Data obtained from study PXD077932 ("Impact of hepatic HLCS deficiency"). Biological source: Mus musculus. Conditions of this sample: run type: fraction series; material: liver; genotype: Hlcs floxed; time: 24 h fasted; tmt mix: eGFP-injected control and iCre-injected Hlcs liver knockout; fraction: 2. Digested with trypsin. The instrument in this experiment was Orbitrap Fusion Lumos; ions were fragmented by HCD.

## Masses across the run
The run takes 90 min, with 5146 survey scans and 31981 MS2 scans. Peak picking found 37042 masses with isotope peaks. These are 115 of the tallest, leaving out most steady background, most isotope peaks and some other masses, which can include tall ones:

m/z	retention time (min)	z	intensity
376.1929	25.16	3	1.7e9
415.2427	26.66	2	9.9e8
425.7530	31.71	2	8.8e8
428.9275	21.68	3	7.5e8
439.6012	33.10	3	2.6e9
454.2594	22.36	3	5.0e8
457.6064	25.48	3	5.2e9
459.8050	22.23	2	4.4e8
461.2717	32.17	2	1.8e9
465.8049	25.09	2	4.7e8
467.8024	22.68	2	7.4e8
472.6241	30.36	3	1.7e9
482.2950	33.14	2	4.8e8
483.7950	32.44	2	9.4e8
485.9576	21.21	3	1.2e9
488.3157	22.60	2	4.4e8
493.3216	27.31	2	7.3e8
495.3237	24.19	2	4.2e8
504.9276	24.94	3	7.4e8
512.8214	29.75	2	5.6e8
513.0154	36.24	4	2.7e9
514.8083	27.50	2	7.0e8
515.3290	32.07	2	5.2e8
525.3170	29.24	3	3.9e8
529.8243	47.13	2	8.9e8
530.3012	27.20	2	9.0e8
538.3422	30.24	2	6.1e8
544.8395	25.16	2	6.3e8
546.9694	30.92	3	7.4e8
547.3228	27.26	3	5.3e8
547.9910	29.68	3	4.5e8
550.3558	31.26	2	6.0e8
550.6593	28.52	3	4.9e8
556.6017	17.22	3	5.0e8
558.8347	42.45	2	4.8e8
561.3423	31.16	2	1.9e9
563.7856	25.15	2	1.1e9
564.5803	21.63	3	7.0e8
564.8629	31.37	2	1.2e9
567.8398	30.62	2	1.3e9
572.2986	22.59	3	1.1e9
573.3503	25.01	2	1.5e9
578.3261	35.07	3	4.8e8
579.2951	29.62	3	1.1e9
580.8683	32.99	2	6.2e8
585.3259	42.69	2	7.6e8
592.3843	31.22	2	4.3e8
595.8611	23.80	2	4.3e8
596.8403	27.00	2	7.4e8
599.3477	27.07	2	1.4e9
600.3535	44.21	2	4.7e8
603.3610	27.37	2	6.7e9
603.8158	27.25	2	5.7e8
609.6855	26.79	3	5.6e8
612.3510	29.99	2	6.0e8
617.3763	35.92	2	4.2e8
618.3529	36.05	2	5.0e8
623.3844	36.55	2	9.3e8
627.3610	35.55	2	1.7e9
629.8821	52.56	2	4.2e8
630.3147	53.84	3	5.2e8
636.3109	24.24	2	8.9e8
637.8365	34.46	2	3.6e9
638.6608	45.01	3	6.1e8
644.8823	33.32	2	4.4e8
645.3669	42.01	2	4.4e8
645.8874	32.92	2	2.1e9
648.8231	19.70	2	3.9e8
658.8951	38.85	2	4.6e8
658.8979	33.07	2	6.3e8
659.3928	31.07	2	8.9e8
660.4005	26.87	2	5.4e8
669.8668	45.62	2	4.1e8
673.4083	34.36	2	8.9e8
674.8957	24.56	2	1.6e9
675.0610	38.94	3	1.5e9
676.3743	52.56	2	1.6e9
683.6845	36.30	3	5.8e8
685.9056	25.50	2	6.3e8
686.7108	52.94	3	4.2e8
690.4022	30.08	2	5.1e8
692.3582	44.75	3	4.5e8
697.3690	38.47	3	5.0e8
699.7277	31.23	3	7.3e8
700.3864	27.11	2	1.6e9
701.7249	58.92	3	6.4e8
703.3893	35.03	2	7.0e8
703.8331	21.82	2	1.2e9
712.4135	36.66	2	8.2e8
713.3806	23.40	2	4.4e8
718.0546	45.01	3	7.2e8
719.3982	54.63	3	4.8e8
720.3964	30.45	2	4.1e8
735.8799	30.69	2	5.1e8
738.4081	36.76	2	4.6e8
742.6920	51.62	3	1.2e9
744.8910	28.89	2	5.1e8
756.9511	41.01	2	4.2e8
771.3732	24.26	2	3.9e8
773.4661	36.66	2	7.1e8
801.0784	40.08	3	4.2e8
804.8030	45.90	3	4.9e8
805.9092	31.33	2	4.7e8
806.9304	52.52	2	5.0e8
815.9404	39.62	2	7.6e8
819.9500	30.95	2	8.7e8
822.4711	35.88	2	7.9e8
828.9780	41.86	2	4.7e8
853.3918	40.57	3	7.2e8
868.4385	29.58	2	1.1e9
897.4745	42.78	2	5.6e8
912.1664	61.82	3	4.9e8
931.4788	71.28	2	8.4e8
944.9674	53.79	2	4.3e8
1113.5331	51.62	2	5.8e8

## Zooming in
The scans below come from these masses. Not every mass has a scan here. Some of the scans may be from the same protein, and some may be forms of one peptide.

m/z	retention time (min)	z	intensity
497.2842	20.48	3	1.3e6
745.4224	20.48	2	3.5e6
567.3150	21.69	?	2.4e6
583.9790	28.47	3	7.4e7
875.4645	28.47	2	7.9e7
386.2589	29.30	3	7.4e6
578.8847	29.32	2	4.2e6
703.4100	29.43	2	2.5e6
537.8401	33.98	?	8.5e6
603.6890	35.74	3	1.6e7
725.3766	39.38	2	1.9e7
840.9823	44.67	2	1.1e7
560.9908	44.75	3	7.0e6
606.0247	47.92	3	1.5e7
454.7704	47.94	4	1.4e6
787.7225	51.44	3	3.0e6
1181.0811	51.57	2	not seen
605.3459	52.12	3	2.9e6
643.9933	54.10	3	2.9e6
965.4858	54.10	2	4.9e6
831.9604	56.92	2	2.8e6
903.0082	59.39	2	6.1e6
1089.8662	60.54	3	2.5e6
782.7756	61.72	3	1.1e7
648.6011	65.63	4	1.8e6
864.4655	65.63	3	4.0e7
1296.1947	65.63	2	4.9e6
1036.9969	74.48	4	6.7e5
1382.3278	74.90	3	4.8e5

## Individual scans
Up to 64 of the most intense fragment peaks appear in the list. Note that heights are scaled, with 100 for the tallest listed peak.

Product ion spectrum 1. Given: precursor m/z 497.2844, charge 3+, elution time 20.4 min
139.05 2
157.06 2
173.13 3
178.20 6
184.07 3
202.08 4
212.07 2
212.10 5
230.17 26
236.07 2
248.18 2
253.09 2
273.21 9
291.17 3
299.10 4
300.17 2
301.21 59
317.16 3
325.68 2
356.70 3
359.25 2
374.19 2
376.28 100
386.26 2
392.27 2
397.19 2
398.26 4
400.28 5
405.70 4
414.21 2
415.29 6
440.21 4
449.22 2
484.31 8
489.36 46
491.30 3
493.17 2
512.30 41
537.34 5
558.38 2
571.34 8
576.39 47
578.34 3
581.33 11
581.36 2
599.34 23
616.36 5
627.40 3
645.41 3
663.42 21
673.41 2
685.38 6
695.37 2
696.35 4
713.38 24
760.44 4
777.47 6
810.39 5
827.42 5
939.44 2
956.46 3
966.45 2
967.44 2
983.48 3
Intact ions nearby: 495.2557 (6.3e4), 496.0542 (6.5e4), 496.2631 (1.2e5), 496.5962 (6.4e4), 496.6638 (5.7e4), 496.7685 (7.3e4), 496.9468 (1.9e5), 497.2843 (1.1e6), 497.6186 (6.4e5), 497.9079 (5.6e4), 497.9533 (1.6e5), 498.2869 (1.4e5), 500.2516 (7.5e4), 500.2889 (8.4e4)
Fragment assignments:
184.07,internal NS-H2O
202.08,internal NS
212.10,internal PN
230.17,intact tag
273.21,a1+
301.21,b1+
359.25,y1-NH3+
376.28,y1+
398.26,b2+
484.31,a3+
489.36,y2+
512.30,b3+
558.38,y3-H2O+
571.34,a4+
576.39,y3+
581.33,b4-H2O+
599.34,b4+
645.41,y4-H2O+
663.42,y4+
685.38,a5+
695.37,b5-H2O+
696.35,b5-NH3+
713.38,b5+
760.44,y5-NH3+
777.47,y5+
810.39,b6-NH3+
827.42,b6+
983.48,b8-H2O+
Top candidate: [+229.1629]-APNSNNSSIK[+229.1629]
Match confidence: firm, 99%
Close rivals: none

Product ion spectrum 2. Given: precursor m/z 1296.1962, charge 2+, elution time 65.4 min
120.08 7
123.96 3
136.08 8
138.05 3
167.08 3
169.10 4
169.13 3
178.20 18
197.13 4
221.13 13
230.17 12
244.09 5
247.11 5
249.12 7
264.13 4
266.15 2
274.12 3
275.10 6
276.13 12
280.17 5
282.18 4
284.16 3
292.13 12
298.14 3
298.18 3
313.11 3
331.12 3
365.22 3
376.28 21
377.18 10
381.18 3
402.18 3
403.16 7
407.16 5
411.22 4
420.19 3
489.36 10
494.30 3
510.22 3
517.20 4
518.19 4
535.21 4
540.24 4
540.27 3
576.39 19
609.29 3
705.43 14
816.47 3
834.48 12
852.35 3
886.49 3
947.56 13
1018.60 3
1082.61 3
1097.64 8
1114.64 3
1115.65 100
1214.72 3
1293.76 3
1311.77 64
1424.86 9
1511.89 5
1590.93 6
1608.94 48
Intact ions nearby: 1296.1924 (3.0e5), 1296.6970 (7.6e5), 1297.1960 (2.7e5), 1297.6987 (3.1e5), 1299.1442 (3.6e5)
Fragment assignments:
120.08,immonium F
136.08,immonium Y
169.10,internal PA
169.13,internal PV-CO
197.13,internal PV
221.13,a2+
230.17,intact tag
244.09,internal QD
249.12,b2+
264.13,internal QY-CO
276.13,internal FQ
280.17,internal SLP-H2O
282.18,internal PAL
292.13,internal QY
298.18,internal SLP
313.11,internal QDS-H2O
331.12,internal QDS
365.22,internal PVPA
376.28,y1+
377.18,b3+
407.16,internal YQD
411.22,internal PALE
420.19,internal QYQ
489.36,y2+
494.30,internal PSLPV
535.21,internal QYQD
540.24,b4+
540.27,internal PALEE
576.39,y3+
705.43,y4+
816.47,y5-H2O+
834.48,y5+
852.35,b7-H2O+
947.56,y6+
1018.60,y7+
1097.64,y8-H2O+
1115.65,y8+
1214.72,y9+
1293.76,y10-H2O+
1311.77,y10+
1424.86,y11+
1511.89,y12+
1590.93,y13-H2O+
1608.94,y13+
Top candidate: TFQYQDSLPSLPVPALEESLK[+229.1629]
Match confidence: firm, 99%
Close rivals: none

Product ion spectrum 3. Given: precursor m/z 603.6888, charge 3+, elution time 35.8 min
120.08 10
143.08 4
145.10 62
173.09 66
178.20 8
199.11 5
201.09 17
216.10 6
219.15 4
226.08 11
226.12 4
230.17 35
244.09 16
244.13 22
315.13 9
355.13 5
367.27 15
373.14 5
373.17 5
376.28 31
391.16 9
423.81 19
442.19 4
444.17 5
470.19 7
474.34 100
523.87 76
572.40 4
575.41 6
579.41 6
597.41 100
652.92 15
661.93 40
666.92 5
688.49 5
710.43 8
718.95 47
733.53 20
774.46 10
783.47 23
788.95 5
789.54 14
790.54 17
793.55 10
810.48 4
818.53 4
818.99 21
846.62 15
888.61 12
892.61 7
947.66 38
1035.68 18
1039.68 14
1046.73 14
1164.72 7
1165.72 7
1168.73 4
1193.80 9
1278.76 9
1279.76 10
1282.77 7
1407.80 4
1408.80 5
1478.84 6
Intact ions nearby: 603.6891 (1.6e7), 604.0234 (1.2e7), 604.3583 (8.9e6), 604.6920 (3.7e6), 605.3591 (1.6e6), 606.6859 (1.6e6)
Fragment assignments:
120.08,immonium F
143.08,internal AA
145.10,a2+
173.09,b2+
201.09,internal AE
216.10,internal EN-CO
226.08,internal EN-H2O
226.12,b3-H2O+
230.17,intact tag
244.09,internal EN
244.13,b3+
315.13,internal AEN
355.13,internal ENE-H2O
367.27,y2++
373.14,internal ENE
373.17,b4+
376.28,y1+
391.16,internal NEF
423.81,y3++
444.17,internal AENE
470.19,b5-NH3+
474.34,y4++
523.87,y5++
572.40,internal TLK[+229.1629]
597.41,y6++
652.92,y7-H2O++
661.93,y7++
710.43,y8-NH3++
718.95,y8++
733.53,y2+
774.46,y9-H2O++
783.47,y9++
810.48,y10-NH3++
818.99,y10++
846.62,y3+
947.66,y4+
1046.73,y5+
1193.80,y6+
Top candidate: TAAENEFVTLK[+229.1629]K[+229.1629]
Match confidence: firm, 99%
Close rivals: none

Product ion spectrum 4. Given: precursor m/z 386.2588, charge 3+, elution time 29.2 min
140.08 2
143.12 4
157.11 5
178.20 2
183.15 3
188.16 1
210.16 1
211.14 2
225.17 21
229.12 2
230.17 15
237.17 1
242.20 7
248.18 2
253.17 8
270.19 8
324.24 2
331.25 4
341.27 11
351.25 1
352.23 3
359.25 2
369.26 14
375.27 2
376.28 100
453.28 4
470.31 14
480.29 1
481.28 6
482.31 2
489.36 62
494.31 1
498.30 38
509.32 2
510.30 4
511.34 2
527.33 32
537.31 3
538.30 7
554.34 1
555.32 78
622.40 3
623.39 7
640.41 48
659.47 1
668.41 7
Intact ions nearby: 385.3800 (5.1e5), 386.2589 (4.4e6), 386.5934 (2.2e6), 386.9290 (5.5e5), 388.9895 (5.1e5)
Fragment assignments:
229.12,internal VE
230.17,intact tag
242.20,a2+
253.17,b2-NH3+
270.19,b2+
341.27,a3+
351.25,b3-H2O+
352.23,b3-NH3+
359.25,y1-NH3+
369.26,b3+
376.28,y1+
470.31,a4+
480.29,b4-H2O+
481.28,b4-NH3+
489.36,y2+
498.30,b4+
527.33,a5+
537.31,b5-H2O+
538.30,b5-NH3+
555.32,b5+
640.41,a6+
659.47,y4+
668.41,b6+
Top candidate: RIVEGILK[+229.1629]
Match confidence: firm, 99%
Close rivals: none

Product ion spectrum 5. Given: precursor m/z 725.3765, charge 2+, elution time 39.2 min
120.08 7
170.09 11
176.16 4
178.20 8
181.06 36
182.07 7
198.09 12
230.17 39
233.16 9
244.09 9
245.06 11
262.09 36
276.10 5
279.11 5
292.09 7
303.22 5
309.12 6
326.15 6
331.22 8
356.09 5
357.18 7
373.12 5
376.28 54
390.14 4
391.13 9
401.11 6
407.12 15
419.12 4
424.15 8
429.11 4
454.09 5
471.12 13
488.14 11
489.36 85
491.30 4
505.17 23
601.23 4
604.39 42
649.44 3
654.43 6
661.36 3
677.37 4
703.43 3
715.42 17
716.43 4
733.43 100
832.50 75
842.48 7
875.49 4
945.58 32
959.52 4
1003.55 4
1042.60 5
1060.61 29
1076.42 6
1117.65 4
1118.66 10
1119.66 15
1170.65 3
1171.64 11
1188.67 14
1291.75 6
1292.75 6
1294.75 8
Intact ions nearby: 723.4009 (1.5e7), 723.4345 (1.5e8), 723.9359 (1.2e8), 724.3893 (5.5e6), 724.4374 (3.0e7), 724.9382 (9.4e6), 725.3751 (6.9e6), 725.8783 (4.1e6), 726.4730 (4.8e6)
Fragment assignments:
198.09,b2-CH4SO+
230.17,intact tag
244.09,internal QD
245.06,b2-NH3+
262.09,b2+
276.10,internal M[+15.9949]Q
326.15,b3-CH4SO+
357.18,internal QDL
373.12,b3-NH3+
376.28,y1+
390.14,b3+
391.13,internal M[+15.9949]QD
488.14,b4-NH3+
489.36,y2+
505.17,b4+
601.23,b5-NH3+
604.39,y3+
715.42,y4-H2O+
733.43,y4+
832.50,y5+
945.58,y6+
1042.60,y7-H2O+
1060.61,y7+
1170.65,y8-H2O+
1171.64,y8-NH3+
1188.67,y8+
Top candidate: NM[+15.9949]QDLVEDLK[+229.1629]
Match confidence: firm, 99%
Close rivals: none

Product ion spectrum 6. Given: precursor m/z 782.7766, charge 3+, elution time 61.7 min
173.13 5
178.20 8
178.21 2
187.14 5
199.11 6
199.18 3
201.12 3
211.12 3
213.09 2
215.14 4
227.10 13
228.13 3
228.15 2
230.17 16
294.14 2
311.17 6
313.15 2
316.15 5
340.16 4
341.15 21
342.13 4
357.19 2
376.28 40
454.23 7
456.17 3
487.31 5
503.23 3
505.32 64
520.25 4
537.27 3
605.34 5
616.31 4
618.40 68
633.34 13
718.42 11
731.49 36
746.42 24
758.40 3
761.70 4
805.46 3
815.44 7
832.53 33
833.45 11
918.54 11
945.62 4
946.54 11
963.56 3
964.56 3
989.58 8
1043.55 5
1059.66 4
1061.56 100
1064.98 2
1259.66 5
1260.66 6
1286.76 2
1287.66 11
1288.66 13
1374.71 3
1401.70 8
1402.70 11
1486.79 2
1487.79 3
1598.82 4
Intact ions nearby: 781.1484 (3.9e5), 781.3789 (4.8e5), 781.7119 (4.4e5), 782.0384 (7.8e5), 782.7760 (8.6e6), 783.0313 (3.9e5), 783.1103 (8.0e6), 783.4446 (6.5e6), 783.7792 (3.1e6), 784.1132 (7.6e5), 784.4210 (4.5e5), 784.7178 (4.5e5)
Fragment assignments:
173.13,internal IS-CO
187.14,internal LT-CO
199.11,internal PE-CO
201.12,internal IS
211.12,b2-NH3+
213.09,internal DP
215.14,internal LT
227.10,internal PE
228.13,internal NL
228.15,b2+
230.17,intact tag
316.15,internal SLD
340.16,b3-NH3+
341.15,internal PEN
342.13,internal DPE
357.19,b3+
376.28,y1+
454.23,internal PENL
456.17,internal DPEN
487.31,y2-H2O+
503.23,b4-NH3+
505.32,y2+
520.25,b4+
605.34,a5+
616.31,b5-NH3+
618.40,y3+
633.34,b5+
718.42,a6+
731.49,y4+
746.42,b6+
805.46,a7+
815.44,b7-H2O+
832.53,y5+
833.45,b7+
918.54,a8+
945.62,y6+
946.54,b8+
1043.55,b9-H2O+
1059.66,y7+
1061.56,b9+
1259.66,a11+
1260.66,a11+ iso1
1287.66,b11+
1288.66,b11+ iso1
1401.70,b12+
1402.70,b12+ iso1
Top candidate: AREYLISLDPENLTLLEK[+229.1629]
Match confidence: firm, 99%
Close rivals: none

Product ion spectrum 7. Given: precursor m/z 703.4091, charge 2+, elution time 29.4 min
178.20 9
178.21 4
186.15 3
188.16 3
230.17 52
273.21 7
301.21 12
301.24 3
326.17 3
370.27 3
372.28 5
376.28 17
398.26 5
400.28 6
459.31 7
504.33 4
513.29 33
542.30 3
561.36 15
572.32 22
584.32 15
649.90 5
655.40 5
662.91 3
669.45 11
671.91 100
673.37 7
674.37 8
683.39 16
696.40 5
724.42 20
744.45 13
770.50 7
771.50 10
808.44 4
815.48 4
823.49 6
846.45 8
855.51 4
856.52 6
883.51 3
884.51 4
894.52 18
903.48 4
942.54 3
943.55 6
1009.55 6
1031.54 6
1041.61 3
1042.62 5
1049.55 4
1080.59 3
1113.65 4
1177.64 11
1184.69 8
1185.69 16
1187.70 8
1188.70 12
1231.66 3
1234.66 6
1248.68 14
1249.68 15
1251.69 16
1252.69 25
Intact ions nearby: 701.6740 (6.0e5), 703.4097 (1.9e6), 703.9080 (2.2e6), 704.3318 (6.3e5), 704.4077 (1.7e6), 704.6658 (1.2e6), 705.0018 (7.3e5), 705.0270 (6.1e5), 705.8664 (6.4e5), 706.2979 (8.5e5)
Fragment assignments:
230.17,intact tag
273.21,a1+
301.21,b1+
372.28,a2+
376.28,y1+
400.28,b2+
459.31,y2-CH4SO+
572.32,b4+
669.45,y4-CH4SO+
673.37,b5+
770.50,y5-CH4SO+
855.51,a7+
883.51,b7+
942.54,y7-CH4SO+
1041.61,y8-CH4SO+
Top candidate: [+229.1629]-AVGDTPIM[+15.9949]K[+229.1629]
Match confidence: good, 90%
Close rivals: none

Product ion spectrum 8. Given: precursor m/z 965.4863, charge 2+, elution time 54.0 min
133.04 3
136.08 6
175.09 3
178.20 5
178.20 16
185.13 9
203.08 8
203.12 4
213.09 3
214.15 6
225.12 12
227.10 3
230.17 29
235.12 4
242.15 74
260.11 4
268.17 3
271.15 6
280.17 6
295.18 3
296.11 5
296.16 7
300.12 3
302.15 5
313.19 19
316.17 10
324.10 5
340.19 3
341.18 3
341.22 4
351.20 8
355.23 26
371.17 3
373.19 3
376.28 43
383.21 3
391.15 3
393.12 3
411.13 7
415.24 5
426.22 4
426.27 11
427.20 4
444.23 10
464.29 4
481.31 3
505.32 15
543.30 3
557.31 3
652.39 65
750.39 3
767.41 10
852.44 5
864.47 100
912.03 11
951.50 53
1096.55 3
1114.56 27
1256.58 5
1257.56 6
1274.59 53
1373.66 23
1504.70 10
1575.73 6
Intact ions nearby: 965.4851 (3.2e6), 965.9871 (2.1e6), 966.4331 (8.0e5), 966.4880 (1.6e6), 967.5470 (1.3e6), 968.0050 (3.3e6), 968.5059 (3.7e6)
Fragment assignments:
133.04,immonium C(cam)
136.08,immonium Y
175.09,internal AM-CO
185.13,internal LA
203.08,internal AM
213.09,internal PD
214.15,a2+
225.12,b2-NH3+
230.17,intact tag
242.15,b2+
260.11,internal VC[+57.0215]
296.11,internal C[+57.0215]Y-CO
300.12,internal SPD
302.15,internal AMV
313.19,internal QLA
316.17,internal LAM
324.10,internal C[+57.0215]Y
355.23,b3+
376.28,y1+
391.15,internal MVC[+57.0215]
393.12,internal C[+57.0215]YS-H2O
411.13,internal C[+57.0215]YS
415.24,internal LAMV
426.27,b4+
444.23,internal QLAM
505.32,y2+
557.31,b5+
652.39,y3+
750.39,y4-NH3+
767.41,y4+
864.47,y5+
951.50,y6+
1096.55,y7-H2O+
1114.56,y7+
1256.58,y8-H2O+
1257.56,y8-NH3+
1274.59,y8+
1373.66,y9+
1504.70,y10+
1575.73,y11+
Top candidate: IQLAMVC[+57.0215]YSPDFEK[+229.1629]
Match confidence: firm, 99%
Close rivals: none

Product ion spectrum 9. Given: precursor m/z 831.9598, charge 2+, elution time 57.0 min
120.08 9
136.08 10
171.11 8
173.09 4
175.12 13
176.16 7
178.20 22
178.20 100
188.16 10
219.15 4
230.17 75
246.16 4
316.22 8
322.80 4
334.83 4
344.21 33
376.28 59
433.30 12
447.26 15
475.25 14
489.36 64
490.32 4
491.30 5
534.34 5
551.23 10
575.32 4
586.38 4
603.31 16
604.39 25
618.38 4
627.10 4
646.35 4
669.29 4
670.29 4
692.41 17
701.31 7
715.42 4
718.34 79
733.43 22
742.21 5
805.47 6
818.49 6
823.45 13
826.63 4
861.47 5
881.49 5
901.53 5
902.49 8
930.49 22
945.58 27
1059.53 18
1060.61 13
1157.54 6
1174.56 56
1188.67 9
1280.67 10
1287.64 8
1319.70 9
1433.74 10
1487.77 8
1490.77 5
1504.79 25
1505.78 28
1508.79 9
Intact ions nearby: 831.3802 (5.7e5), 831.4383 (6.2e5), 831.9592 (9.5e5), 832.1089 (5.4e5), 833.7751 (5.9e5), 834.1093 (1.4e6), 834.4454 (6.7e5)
Relative to scan 5, this peptide measures about 213.17 Da heavier. Recurring here: that scan's y1+, y2+, y3+, y4+, y6+, y7+ and y8+. Shifted by that mass: scan 5's b2+ to 475.25, b3+ to 603.31, b4+ to 718.34.
Fragment assignments:
230.17,intact tag
316.22,a1+
344.21,b1+
376.28,y1+
447.26,a2+
475.25,b2+
489.36,y2+
575.32,a3+
586.38,y3-H2O+
603.31,b3+
604.39,y3+
701.31,b4-NH3+
715.42,y4-H2O+
718.34,b4+
733.43,y4+
823.45,precursor-NH3++
902.49,a6+
930.49,b6+
945.58,y6+
1059.53,b7+
1060.61,y7+
1157.54,b8-NH3+
1174.56,b8+
1188.67,y8+
1287.64,b9+
1319.70,y9+
Top candidate: [+229.1629]-NMQDLVEDLK[+229.1629]
Match confidence: firm, 99%
Close rivals: none

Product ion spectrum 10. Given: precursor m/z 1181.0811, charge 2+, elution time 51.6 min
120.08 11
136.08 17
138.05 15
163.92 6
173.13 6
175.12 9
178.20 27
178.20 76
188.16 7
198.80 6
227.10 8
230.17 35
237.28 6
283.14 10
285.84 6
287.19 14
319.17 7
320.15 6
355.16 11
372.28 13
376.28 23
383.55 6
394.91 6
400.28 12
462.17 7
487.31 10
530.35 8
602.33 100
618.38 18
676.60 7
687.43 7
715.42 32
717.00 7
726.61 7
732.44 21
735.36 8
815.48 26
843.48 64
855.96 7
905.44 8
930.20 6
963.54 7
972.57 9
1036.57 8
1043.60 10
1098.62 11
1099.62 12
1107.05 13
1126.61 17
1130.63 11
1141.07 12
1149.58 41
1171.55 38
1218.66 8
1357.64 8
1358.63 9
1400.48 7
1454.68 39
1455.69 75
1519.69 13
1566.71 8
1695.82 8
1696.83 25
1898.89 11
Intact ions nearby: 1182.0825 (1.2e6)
Fragment assignments:
175.12,y1+
230.17,intact tag
287.19,b1+
319.17,y3+
355.16,internal PEQ
372.28,a2+
400.28,b2+
462.17,y4-NH3+
487.31,b3+
602.33,b4+
715.42,b5+
815.48,a6+
843.48,b6+
1098.62,a8+
1099.62,a8+ iso1
1126.61,b8+
1171.55,y11-CH4SO+
1357.64,y12-CH4SO+
1358.63,y12-CH4SO+ iso1
1454.68,y13-CH4SO+
1695.82,y15-CH4SO+
Top candidate: [+229.1629]-GLSDLQPWPEQM[+15.9949]AIAC[+57.0215]GSR
Match confidence: firm, 99%
Close rivals: none

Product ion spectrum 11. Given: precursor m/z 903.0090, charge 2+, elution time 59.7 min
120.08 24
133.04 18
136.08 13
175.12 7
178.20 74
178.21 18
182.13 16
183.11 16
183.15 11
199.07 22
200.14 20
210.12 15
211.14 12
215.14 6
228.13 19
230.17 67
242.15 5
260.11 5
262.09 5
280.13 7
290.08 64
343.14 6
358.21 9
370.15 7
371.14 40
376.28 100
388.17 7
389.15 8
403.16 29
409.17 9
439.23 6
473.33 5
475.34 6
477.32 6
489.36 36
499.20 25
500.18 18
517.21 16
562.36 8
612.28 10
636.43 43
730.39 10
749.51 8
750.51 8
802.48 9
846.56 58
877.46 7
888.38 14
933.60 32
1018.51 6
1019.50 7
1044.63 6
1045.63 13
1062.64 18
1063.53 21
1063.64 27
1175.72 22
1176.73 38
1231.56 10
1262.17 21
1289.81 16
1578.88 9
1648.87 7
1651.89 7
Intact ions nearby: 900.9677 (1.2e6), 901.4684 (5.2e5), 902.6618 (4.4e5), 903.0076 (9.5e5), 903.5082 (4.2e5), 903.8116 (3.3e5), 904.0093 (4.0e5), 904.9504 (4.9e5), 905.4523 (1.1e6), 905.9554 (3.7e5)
Fragment assignments:
120.08,immonium F
133.04,immonium C(cam)
183.15,internal PL-CO
200.14,a2+
210.12,b2-H2O+
211.14,internal PL
228.13,b2+
230.17,intact tag
260.11,internal VC[+57.0215]
262.09,internal C[+57.0215]E-CO
290.08,internal C[+57.0215]E
358.21,internal PLF
370.15,b3-H2O+
371.14,b3-NH3+
376.28,y1+
388.17,b3+
389.15,internal VC[+57.0215]E
403.16,internal C[+57.0215]EI
489.36,y2+
499.20,b4-H2O+
500.18,b4-NH3+
517.21,b4+
612.28,b5-H2O+
636.43,y3+
749.51,y4+
846.56,y5+
933.60,y6+
1044.63,y7-H2O+
1062.64,y7+
1175.72,y8+
Top candidate: QVC[+57.0215]EIIESPLFLK[+229.1629]
Match confidence: firm, 99%
Close rivals: none

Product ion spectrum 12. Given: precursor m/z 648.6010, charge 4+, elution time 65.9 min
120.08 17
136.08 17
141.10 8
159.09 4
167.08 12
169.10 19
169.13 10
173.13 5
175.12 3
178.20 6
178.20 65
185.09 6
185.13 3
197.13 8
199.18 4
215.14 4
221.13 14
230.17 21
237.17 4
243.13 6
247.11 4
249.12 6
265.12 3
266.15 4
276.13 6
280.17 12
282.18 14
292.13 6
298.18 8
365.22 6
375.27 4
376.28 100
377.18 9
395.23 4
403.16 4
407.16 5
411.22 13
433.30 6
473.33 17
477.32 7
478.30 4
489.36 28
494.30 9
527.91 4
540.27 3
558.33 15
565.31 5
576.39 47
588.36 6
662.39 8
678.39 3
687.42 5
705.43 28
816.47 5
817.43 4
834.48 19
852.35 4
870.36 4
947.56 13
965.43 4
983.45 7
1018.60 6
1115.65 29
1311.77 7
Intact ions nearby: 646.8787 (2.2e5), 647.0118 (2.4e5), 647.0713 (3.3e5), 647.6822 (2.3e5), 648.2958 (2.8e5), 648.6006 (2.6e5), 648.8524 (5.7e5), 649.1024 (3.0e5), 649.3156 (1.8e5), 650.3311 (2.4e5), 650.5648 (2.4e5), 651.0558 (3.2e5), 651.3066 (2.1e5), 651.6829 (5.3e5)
Same neutral mass as scan 2, in a different charge state. Recurring here: scan 2's y2+, y3+, y4+, y5+, y6+, y7+, y8+ and y10+.
Fragment assignments:
120.08,immonium F
136.08,immonium Y
141.10,internal PA-CO
167.08,internal PS-H2O
169.10,internal PA
169.13,internal PV-CO
185.09,internal PS
185.13,internal AL
197.13,internal PV
215.14,internal LE-CO
221.13,a2+
230.17,intact tag
243.13,internal LE
249.12,b2+
276.13,internal FQ
280.17,internal SLP-H2O
282.18,internal PAL
292.13,internal QY
298.18,internal SLP
365.22,internal PVPA
376.28,y1+
377.18,b3+
395.23,internal PSLP
407.16,internal YQD
411.22,internal PALE
478.30,internal PVPAL
489.36,y2+
494.30,internal PSLPV
540.27,internal PALEE
558.33,y8++
576.39,y3+
687.42,y4-H2O+
705.43,y4+
816.47,y5-H2O+
834.48,y5+
852.35,b7-H2O+
870.36,b7+
947.56,y6+
965.43,b8-H2O+
983.45,b8+
1018.60,y7+
1115.65,y8+
1311.77,y10+
Top candidate: TFQYQDSLPSLPVPALEESLK[+229.1629]
Match confidence: firm, 99%
Close rivals: none

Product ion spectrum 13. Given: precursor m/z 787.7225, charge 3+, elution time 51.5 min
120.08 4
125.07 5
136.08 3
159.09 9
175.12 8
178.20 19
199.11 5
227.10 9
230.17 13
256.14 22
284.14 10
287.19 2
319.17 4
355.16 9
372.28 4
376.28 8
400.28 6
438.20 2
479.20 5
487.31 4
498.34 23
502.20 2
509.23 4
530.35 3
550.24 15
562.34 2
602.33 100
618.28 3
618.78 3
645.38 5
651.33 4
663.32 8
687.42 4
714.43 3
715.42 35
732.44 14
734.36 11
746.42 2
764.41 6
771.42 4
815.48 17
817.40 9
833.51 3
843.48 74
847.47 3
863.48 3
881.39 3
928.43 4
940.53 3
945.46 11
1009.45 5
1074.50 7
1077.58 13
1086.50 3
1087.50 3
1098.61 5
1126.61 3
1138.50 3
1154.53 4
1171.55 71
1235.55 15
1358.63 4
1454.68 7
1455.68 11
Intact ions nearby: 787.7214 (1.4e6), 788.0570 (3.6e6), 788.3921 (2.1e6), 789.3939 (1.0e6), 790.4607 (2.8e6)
Same neutral mass as scan 10, in a different charge state and at about the same time. Shared peaks include that scan's b2+, b3+, b4+, b5+, b6+, b8+, y1+ and y3+.
Fragment assignments:
159.09,immonium W
175.12,y1+
199.11,internal PE-CO
227.10,internal PE
230.17,intact tag
256.14,internal PW-CO
284.14,internal PW
287.19,b1+
319.17,y3+
355.16,internal PEQ
372.28,a2+
400.28,b2+
479.20,y4+
487.31,b3+
502.20,internal PEQM[+15.9949]
550.24,y5+
602.33,b4+
618.28,y11++
618.78,y11++ iso1
663.32,y6+
687.42,a5+
715.42,b5+
734.36,y7+
815.48,a6+
817.40,y8-CH4SO+
843.48,b6+
881.39,y8+
940.53,b7+
945.46,y9-CH4SO+
1009.45,y9+
1074.50,y10-CH4SO+
1098.61,a8+
1126.61,b8+
1138.50,y10+
1171.55,y11-CH4SO+
1235.55,y11+
1454.68,y13-CH4SO+
1455.68,y13-CH4SO+ iso1
Top candidate: [+229.1629]-GLSDLQPWPEQM[+15.9949]AIAC[+57.0215]GSR
Match confidence: firm, 99%
Close rivals: none
Probable co-eluting peptide: [+229.1629]-SGGGYIVVDPILR [z=2] - y4+ 498.34, b5+ 651.33, b6+ 764.41, b7+ 863.48, b9+ 1077.58

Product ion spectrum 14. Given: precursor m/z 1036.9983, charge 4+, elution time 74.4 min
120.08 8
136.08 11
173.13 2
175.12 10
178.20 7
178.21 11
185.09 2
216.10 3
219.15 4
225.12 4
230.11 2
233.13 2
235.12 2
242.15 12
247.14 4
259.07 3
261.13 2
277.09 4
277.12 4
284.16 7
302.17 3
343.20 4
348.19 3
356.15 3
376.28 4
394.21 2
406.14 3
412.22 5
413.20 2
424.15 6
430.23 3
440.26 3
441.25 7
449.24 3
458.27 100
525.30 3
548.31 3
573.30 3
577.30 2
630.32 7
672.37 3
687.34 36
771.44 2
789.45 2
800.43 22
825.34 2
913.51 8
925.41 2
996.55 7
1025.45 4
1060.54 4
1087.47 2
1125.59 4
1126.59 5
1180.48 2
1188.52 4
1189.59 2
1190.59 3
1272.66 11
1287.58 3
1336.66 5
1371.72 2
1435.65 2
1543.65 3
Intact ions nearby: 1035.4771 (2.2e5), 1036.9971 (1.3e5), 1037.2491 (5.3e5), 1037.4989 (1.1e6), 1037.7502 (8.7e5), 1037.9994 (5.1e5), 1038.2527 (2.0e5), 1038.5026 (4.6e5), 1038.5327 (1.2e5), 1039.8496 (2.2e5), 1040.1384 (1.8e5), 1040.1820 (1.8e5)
Fragment assignments:
120.08,immonium F
136.08,immonium Y
175.12,y1+
185.09,internal SP
216.10,internal SQ
219.15,internal FV-CO
225.12,b2-NH3+
230.11,internal QT
233.13,internal M[+15.9949]L-CO
235.12,internal PH
242.15,b2+
247.14,internal FV
259.07,internal EM[+15.9949]-H2O
261.13,internal M[+15.9949]L
277.09,internal EM[+15.9949]
277.12,internal FE
284.16,internal PSV
302.17,internal TSL
343.20,b3+
348.19,internal SLF
356.15,internal PEE
406.14,internal FEM[+15.9949]-H2O
412.22,b4-H2O+
413.20,b4-NH3+
424.15,internal FEM[+15.9949]
430.23,b4+
440.26,y4-H2O+
441.25,y4-NH3+
449.24,internal TSLF
458.27,y4+
525.30,b5-H2O+
573.30,y5+
630.32,y6+
672.37,b6-H2O+
687.34,y7+
771.44,b7-H2O+
789.45,b7+
800.43,y8+
913.51,y9+
996.55,y10-CH4SO+
1060.54,y10+
1125.59,y11-CH4SO+
1126.59,y11-CH4SO+ iso1
1189.59,y11+
1190.59,y11+ iso1
1272.66,y12-CH4SO+
1336.66,y12+
1371.72,y13-CH4SO+
Top candidate: IQTSLFVYSIEDSSPHATPEEYSQVFEM[+15.9949]LLGGDPSVR
Match confidence: good, 90%
Close rivals: none

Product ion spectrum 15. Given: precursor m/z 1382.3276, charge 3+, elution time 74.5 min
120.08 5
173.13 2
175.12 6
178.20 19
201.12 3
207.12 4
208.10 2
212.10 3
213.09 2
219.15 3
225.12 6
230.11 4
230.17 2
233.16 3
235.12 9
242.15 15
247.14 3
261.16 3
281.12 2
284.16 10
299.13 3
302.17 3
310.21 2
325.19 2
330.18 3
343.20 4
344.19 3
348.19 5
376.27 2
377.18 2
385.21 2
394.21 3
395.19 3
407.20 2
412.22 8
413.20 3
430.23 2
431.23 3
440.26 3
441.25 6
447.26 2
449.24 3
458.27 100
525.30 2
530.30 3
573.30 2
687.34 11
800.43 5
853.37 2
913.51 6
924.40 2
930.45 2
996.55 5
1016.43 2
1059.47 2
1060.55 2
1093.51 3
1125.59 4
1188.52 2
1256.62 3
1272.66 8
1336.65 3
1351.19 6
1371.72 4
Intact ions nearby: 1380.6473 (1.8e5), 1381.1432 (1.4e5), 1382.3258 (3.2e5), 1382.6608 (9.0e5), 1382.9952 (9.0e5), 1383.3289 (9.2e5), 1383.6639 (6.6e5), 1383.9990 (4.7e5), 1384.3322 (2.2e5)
Same neutral mass as scan 14, in a different charge state and at about the same time. The peaks in common include scan 14's y1+, y4+, y5+, y7+, y8+, y9+, y10+ and y12+.
Fragment assignments:
120.08,immonium F
173.13,internal SL-CO
175.12,y1+
201.12,internal SL
207.12,internal PH-CO
212.10,internal QT-H2O
213.09,internal DP
219.15,internal FV-CO
225.12,b2-NH3+
230.11,internal QT
233.16,internal LF-CO
235.12,internal PH
242.15,b2+
247.14,internal FV
261.16,internal LF
284.16,internal PSV
302.17,internal TSL
325.19,b3-H2O+
330.18,internal SLF-H2O
343.20,b3+
344.19,y3-NH3+
348.19,internal SLF
407.20,internal PHAT
412.22,b4-H2O+
413.20,b4-NH3+
430.23,b4+
431.23,internal M[+15.9949]LLG
440.26,y4-H2O+
441.25,y4-NH3+
447.26,internal SLFV
449.24,internal TSLF
458.27,y4+
525.30,b5-H2O+
573.30,y5+
687.34,y7+
800.43,y8+
913.51,y9+
996.55,y10-CH4SO+
1060.55,y10+
1093.51,b20-NH3++
1125.59,y11-CH4SO+
1272.66,y12-CH4SO+
1336.65,y12+
1371.72,y13-CH4SO+
Top candidate: IQTSLFVYSIEDSSPHATPEEYSQVFEM[+15.9949]LLGGDPSVR
Match confidence: good, 90%
Close rivals: none

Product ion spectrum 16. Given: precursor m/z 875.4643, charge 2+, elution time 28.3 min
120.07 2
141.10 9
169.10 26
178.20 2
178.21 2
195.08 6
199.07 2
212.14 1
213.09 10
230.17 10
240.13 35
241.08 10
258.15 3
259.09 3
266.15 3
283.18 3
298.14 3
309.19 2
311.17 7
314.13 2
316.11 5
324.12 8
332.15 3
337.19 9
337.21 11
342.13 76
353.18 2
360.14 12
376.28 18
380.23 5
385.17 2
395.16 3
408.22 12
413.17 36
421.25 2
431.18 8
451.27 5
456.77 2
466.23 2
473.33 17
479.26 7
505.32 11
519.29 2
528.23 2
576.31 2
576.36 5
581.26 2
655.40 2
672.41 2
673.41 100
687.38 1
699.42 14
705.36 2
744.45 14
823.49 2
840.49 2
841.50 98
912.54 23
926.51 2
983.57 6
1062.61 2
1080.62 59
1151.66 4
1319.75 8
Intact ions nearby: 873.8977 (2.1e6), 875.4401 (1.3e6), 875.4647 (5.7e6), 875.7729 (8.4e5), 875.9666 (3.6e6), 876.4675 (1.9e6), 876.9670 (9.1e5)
Fragment assignments:
141.10,internal AP-CO
169.10,internal AP
230.17,intact tag
240.13,internal APA
241.08,b2-H2O+
259.09,b2+
266.15,internal PAP
298.14,internal PAE
311.17,internal APAA
332.15,a3+
337.19,internal PAAP
342.13,b3-H2O+
360.14,b3+
376.28,y1+
408.22,internal PAAPA
413.17,b4-H2O+
431.18,b4+
466.23,internal PAPAE
479.26,internal PAAPAA
505.32,y2+
528.23,b5+
576.36,y3+
581.26,b6-H2O+
655.40,y4-H2O+
673.41,y4+
687.38,y13-NH3++
744.45,y5+
823.49,y6-H2O+
841.50,y6+
912.54,y7+
983.57,y8+
1062.61,y9-H2O+
1080.62,y9+
1151.66,y10+
1319.75,y12+
Top candidate: [+42.0106]-SETAPAAPAAPAPAEK[+229.1629]
Match confidence: firm, 99%
Close rivals: none

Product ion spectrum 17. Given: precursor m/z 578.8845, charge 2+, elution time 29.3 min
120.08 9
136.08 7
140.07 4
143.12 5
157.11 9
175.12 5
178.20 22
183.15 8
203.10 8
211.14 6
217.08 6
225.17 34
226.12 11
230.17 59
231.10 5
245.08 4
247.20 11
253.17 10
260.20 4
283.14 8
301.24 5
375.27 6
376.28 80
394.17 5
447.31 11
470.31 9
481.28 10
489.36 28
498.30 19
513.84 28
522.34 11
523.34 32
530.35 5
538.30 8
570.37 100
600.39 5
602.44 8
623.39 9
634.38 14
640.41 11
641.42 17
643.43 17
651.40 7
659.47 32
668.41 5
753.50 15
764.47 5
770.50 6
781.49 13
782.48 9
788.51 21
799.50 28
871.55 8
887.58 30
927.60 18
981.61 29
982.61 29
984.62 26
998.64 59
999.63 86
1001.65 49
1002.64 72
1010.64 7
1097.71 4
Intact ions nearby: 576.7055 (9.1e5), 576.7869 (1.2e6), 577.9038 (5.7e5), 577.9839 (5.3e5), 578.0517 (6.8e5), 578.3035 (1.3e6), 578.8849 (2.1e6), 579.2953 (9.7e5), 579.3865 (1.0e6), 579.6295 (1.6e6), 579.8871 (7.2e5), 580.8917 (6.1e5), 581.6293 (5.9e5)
Same neutral mass as scan 4, at another charge and at about the same time. Recurring here: that scan's b4+, b6+, y1+, y2+ and y4+.
Fragment assignments:
230.17,intact tag
253.17,b2-NH3+
376.28,y1+
470.31,a4+
481.28,b4-NH3+
489.36,y2+
498.30,b4+
538.30,b5-NH3+
570.37,precursor-NH3++
602.44,y3+
640.41,a6+
659.47,y4+
668.41,b6+
753.50,a7+
764.47,b7-NH3+
770.50,y5-H2O+
781.49,b7+
788.51,y5+
887.58,y6+
Top candidate: RIVEGILK[+229.1629]
Match confidence: firm, 99%
Close rivals: none

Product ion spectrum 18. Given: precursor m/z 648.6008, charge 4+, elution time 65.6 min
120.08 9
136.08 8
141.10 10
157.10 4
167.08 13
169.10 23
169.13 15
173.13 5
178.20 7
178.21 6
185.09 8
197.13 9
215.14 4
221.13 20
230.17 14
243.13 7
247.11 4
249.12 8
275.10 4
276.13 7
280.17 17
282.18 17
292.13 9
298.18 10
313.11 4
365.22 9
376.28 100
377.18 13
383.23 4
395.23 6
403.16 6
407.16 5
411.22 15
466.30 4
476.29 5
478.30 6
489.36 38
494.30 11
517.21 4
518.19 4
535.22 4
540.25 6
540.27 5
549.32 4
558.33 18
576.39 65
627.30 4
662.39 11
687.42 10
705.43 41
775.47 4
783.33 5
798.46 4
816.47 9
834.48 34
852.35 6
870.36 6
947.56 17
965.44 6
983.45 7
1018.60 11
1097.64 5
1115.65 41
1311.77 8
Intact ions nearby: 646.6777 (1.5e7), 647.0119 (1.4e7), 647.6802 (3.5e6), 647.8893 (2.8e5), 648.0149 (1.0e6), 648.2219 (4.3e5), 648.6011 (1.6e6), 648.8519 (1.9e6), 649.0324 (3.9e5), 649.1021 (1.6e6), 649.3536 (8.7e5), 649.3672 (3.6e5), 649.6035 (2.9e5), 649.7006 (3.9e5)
The same precursor as scan 12 and at about the same time. The peaks in common include that scan's y3+, y4+, y5+, y6+, y7+, y8+, y8++ and y10+.
Fragment assignments:
120.08,immonium F
136.08,immonium Y
141.10,internal PA-CO
157.10,internal PS-CO
167.08,internal PS-H2O
169.10,internal PA
169.13,internal PV-CO
185.09,internal PS
197.13,internal PV
215.14,internal LE-CO
221.13,a2+
230.17,intact tag
243.13,internal LE
249.12,b2+
276.13,internal FQ
280.17,internal SLP-H2O
282.18,internal PAL
292.13,internal QY
298.18,internal SLP
365.22,internal PVPA
376.28,y1+
377.18,b3+
395.23,internal PSLP
407.16,internal YQD
411.22,internal PALE
478.30,internal PVPAL
489.36,y2+
494.30,internal PSLPV
535.22,internal QYQD
540.25,b4+
540.27,internal PALEE
549.32,y8-H2O++
558.33,y8++
576.39,y3+
627.30,internal PALEES
687.42,y4-H2O+
705.43,y4+
783.33,b6+
816.47,y5-H2O+
834.48,y5+
852.35,b7-H2O+
870.36,b7+
947.56,y6+
965.44,b8-H2O+
983.45,b8+
1018.60,y7+
1097.64,y8-H2O+
1115.65,y8+
1311.77,y10+
Top candidate: TFQYQDSLPSLPVPALEESLK[+229.1629]
Match confidence: firm, 99%
Close rivals: none

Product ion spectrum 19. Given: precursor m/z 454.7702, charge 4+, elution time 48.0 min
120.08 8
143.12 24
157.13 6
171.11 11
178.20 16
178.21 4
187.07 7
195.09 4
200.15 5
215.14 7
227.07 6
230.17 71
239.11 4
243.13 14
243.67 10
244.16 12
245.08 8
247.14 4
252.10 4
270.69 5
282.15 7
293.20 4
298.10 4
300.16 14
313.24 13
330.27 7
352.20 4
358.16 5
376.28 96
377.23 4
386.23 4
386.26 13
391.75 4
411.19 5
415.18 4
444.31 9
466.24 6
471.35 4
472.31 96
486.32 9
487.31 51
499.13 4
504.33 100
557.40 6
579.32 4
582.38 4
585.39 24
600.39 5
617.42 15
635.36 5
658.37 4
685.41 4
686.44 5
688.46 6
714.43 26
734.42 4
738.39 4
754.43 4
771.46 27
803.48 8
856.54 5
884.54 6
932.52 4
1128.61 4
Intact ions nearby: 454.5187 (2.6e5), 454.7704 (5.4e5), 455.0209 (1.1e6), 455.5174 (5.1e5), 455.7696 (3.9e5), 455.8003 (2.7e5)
Fragment assignments:
143.12,internal GL-CO
171.11,internal GL
187.07,internal EG
215.14,internal LE-CO
227.07,internal ED-H2O
230.17,intact tag
243.13,internal LE
244.16,y2-NH3++
245.08,internal ED
282.15,internal LEG-H2O
293.20,b3++
300.16,internal LEG
358.16,internal LED
376.28,y1+
377.23,b5-H2O++
386.23,b5++
415.18,internal GLED
444.31,a2+
471.35,internal K[+229.1629]L
472.31,b2+
486.32,y2-H2O+
487.31,y2-NH3+
504.33,y2+
557.40,a3+
585.39,b3+
600.39,y3-NH3+
617.42,y3+
686.44,a4+
688.46,y4+
714.43,b4+
754.43,b5-NH3+
771.46,b5+
803.48,y5+
856.54,a6+
884.54,b6+
932.52,y6+
1128.61,b8+
Top candidate: NK[+229.1629]LEGLEDALQK[+229.1629]
Match confidence: firm, 99%
Close rivals: none

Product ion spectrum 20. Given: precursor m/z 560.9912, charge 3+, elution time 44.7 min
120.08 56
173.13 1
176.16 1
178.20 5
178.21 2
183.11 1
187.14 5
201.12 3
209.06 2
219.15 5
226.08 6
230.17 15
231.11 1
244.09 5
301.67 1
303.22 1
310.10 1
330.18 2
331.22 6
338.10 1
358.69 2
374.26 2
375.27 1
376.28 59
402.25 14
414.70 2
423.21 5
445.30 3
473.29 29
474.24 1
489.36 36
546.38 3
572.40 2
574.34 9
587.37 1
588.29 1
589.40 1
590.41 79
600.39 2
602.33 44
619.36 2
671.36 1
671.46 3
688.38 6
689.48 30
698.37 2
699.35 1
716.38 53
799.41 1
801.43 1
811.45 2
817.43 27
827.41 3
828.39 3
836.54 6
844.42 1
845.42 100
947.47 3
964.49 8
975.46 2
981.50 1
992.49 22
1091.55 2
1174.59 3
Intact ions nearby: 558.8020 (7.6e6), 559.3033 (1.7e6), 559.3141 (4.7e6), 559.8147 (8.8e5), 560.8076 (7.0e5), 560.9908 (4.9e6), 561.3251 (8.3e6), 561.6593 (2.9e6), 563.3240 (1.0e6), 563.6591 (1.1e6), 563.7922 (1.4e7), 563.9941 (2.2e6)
Fragment assignments:
120.08,immonium F
173.13,internal VT-CO
183.11,internal VT-H2O
201.12,internal VT
226.08,internal EN-H2O
230.17,intact tag
244.09,internal EN
303.22,a1+
331.22,b1+
374.26,a2+
376.28,y1+
402.25,b2+
445.30,a3+
473.29,b3+
489.36,y2+
572.40,y3-H2O+
574.34,a4+
590.41,y3+
602.33,b4+
671.46,y4-H2O+
688.38,a5+
689.48,y4+
698.37,b5-H2O+
699.35,b5-NH3+
716.38,b5+
817.43,a6+
827.41,b6-H2O+
828.39,b6-NH3+
836.54,y5+
845.42,b6+
964.49,a7+
975.46,b7-NH3+
992.49,b7+
1091.55,b8+
1174.59,b9-H2O+
Top candidate: [+229.1629]-TAAENEFVTLK[+229.1629]
Match confidence: firm, 99%
Close rivals: none

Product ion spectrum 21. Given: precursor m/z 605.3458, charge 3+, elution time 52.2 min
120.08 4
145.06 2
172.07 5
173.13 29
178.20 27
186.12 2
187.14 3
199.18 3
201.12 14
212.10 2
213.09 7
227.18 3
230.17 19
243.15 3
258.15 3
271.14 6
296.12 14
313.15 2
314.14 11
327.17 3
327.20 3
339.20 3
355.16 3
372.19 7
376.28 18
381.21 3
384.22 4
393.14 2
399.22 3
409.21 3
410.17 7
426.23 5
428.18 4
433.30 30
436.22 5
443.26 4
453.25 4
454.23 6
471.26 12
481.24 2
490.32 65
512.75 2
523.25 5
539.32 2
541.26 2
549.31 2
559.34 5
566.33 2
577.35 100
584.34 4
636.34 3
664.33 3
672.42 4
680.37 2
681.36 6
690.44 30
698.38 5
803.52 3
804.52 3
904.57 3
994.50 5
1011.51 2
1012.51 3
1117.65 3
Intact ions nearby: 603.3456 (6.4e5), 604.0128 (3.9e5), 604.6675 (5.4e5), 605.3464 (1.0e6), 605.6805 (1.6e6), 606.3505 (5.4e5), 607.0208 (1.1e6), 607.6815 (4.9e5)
Fragment assignments: none made
Top candidate: no confident match

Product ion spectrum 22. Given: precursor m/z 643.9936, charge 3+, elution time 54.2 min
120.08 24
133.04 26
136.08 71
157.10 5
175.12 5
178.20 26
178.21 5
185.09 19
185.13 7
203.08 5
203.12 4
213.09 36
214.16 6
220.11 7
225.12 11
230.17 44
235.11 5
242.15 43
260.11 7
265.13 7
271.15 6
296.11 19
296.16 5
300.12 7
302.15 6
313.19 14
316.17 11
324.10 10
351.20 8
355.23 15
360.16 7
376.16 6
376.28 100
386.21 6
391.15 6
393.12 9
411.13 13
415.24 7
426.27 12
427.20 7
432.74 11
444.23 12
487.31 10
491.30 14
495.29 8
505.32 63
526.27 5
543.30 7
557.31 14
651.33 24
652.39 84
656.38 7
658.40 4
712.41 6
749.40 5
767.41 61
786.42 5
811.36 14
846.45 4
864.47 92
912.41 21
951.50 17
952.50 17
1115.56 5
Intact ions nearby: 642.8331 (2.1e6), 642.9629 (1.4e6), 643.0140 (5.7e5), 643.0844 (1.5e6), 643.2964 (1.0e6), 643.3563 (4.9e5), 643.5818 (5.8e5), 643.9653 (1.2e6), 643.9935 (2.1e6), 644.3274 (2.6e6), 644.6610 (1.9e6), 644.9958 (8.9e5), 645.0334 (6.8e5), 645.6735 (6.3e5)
The same neutral mass as scan 8, at another charge and at about the same time. Shared peaks include that scan's b4+, b5+, y1+, y2+, y3+, y4+, y5+ and y6+.
Fragment assignments:
120.08,immonium F
133.04,immonium C(cam)
136.08,immonium Y
157.10,internal SP-CO
185.09,internal SP
185.13,internal LA
203.08,internal AM
213.09,internal PD
214.16,a2+
225.12,b2-NH3+
230.17,intact tag
242.15,b2+
260.11,internal VC[+57.0215]
296.11,internal C[+57.0215]Y-CO
300.12,internal SPD
302.15,internal AMV
313.19,internal QLA
316.17,internal LAM
324.10,internal C[+57.0215]Y
355.23,b3+
360.16,internal PDF
376.28,y1+
391.15,internal MVC[+57.0215]
393.12,internal C[+57.0215]YS-H2O
411.13,internal C[+57.0215]YS
415.24,internal LAMV
426.27,b4+
432.74,y5++
444.23,internal QLAM
487.31,y2-H2O+
505.32,y2+
557.31,b5+
652.39,y3+
656.38,b6+
749.40,y4-H2O+
767.41,y4+
846.45,y5-H2O+
864.47,y5+
951.50,y6+
952.50,y6+ iso1
Top candidate: IQLAMVC[+57.0215]YSPDFEK[+229.1629]
Match confidence: firm, 99%
Close rivals: none

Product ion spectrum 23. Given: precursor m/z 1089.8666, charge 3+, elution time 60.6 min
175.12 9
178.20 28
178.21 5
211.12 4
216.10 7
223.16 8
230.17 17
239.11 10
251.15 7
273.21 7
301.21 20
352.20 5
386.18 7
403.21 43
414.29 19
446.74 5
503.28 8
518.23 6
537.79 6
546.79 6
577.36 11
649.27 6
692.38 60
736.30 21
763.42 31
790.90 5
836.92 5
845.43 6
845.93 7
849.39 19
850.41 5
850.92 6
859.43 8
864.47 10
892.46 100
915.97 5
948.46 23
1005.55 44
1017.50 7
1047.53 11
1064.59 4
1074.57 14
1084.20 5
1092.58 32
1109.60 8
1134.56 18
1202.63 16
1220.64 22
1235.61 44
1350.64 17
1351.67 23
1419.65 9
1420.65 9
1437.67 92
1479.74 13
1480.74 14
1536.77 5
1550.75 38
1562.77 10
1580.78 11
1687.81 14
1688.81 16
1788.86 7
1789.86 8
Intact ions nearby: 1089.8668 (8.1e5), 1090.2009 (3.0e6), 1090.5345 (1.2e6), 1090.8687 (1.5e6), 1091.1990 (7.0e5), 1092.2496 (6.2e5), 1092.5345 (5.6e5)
Fragment assignments:
175.12,y1+
211.12,internal TH-CO
216.10,internal SQ
223.16,internal HI-CO
230.17,intact tag
239.11,internal TH
251.15,internal HI
273.21,a1+
301.21,b1+
352.20,internal THI
386.18,y3-NH3+
403.21,y3+
414.29,b2+
518.23,y4+
577.36,b3+
649.27,y5+
692.38,b4+
736.30,y6+
763.42,b5+
849.39,y7+
850.41,b13-H2O++
850.92,b13-NH3++
859.43,b13++
864.47,a6+
892.46,b6+
915.97,b14++
948.46,y8+
1005.55,b7+
1047.53,y9+
1064.59,a8+
1074.57,b8-H2O+
1084.20,precursor-NH3+++
1092.58,b8+
1134.56,y10+
1202.63,b9-H2O+
1220.64,b9+
1235.61,y11+
1350.64,y12+
1351.67,b10+
1419.65,y13-H2O+
1420.65,y13-NH3+
1437.67,y13+
1479.74,b11+
1480.74,b11+ iso1
1550.75,y14+
1562.77,b12-H2O+
1580.78,b12+
1687.81,y15+
1688.81,y15+ iso1
1788.86,y16+
1789.86,y16+ iso1
Top candidate: [+229.1629]-ALYDAELSQMQTHISDTSVVLSMDNNR
Match confidence: firm, 99%
Close rivals: none

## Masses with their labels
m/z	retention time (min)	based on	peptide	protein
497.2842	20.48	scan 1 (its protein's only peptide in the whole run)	[+229.1629]-APNSNNSSIK[+229.1629]	Oxa1l (rests on one peptide)
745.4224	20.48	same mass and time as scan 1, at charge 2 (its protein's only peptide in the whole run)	[+229.1629]-APNSNNSSIK[+229.1629]	Oxa1l (rests on one peptide)
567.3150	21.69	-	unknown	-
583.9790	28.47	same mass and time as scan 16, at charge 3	[+42.0106]-SETAPAAPAAPAPAEK[+229.1629]	H1-4
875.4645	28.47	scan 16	[+42.0106]-SETAPAAPAAPAPAEK[+229.1629]	H1-4
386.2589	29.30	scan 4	RIVEGILK[+229.1629]	Elob
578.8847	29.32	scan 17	RIVEGILK[+229.1629]	Elob
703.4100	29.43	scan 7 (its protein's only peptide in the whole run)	[+229.1629]-AVGDTPIM[+15.9949]K[+229.1629]	Atg12 (rests on one peptide)
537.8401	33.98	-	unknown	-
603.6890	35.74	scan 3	TAAENEFVTLK[+229.1629]K[+229.1629]	KRT6B of Homo sapiens (or a close relative), a contaminant
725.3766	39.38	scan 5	NM[+15.9949]QDLVEDLK[+229.1629]	KRT6B of Homo sapiens (or a close relative), a contaminant
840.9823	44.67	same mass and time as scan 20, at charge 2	[+229.1629]-TAAENEFVTLK[+229.1629]	KRT6B of Homo sapiens (or a close relative), a contaminant
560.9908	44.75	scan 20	[+229.1629]-TAAENEFVTLK[+229.1629]	KRT6B of Homo sapiens (or a close relative), a contaminant
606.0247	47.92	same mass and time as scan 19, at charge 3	NK[+229.1629]LEGLEDALQK[+229.1629]	KRT6B of Homo sapiens (or a close relative), a contaminant
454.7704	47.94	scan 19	NK[+229.1629]LEGLEDALQK[+229.1629]	KRT6B of Homo sapiens (or a close relative), a contaminant
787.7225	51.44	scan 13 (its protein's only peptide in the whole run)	[+229.1629]-GLSDLQPWPEQM[+15.9949]AIAC[+57.0215]GSR	Alg5 (rests on one peptide)
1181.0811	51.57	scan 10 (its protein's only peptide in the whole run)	[+229.1629]-GLSDLQPWPEQM[+15.9949]AIAC[+57.0215]GSR	Alg5 (rests on one peptide)
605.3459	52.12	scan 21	unknown	-
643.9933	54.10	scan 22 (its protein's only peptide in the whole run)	IQLAMVC[+57.0215]YSPDFEK[+229.1629]	Gstm2 (rests on one peptide)
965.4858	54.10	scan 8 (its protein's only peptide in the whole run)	IQLAMVC[+57.0215]YSPDFEK[+229.1629]	Gstm2 (rests on one peptide)
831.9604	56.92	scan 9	[+229.1629]-NMQDLVEDLK[+229.1629]	KRT6B of Homo sapiens (or a close relative), a contaminant
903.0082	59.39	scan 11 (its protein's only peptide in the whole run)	QVC[+57.0215]EIIESPLFLK[+229.1629]	Cops6 (rests on one peptide)
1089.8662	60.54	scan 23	[+229.1629]-ALYDAELSQMQTHISDTSVVLSMDNNR	KRT6B of Homo sapiens (or a close relative), a contaminant
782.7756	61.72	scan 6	AREYLISLDPENLTLLEK[+229.1629]	Crot
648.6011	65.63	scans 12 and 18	TFQYQDSLPSLPVPALEESLK[+229.1629]	Crot
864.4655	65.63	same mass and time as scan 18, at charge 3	TFQYQDSLPSLPVPALEESLK[+229.1629]	Crot
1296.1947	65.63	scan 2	TFQYQDSLPSLPVPALEESLK[+229.1629]	Crot
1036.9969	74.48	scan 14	IQTSLFVYSIEDSSPHATPEEYSQVFEM[+15.9949]LLGGDPSVR	Crot
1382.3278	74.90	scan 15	IQTSLFVYSIEDSSPHATPEEYSQVFEM[+15.9949]LLGGDPSVR	Crot

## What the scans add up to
- Scans 2, 6, 12, 14, 15 and 18: 3 peptides of Peroxisomal carnitine O-octanoyltransferase (Crot, Q9DC50). These scans cover residues 13-33 and 251-305 of its 612 residues.
- Scans 3, 5, 9, 19, 20 and 23: 5 peptides of Keratin, type II cytoskeletal 6B (KRT6B, P04259, Homo sapiens), a common contaminant. These scans cover residues 241-250, 261-272, 300-326 and 425-436 of its 564 residues.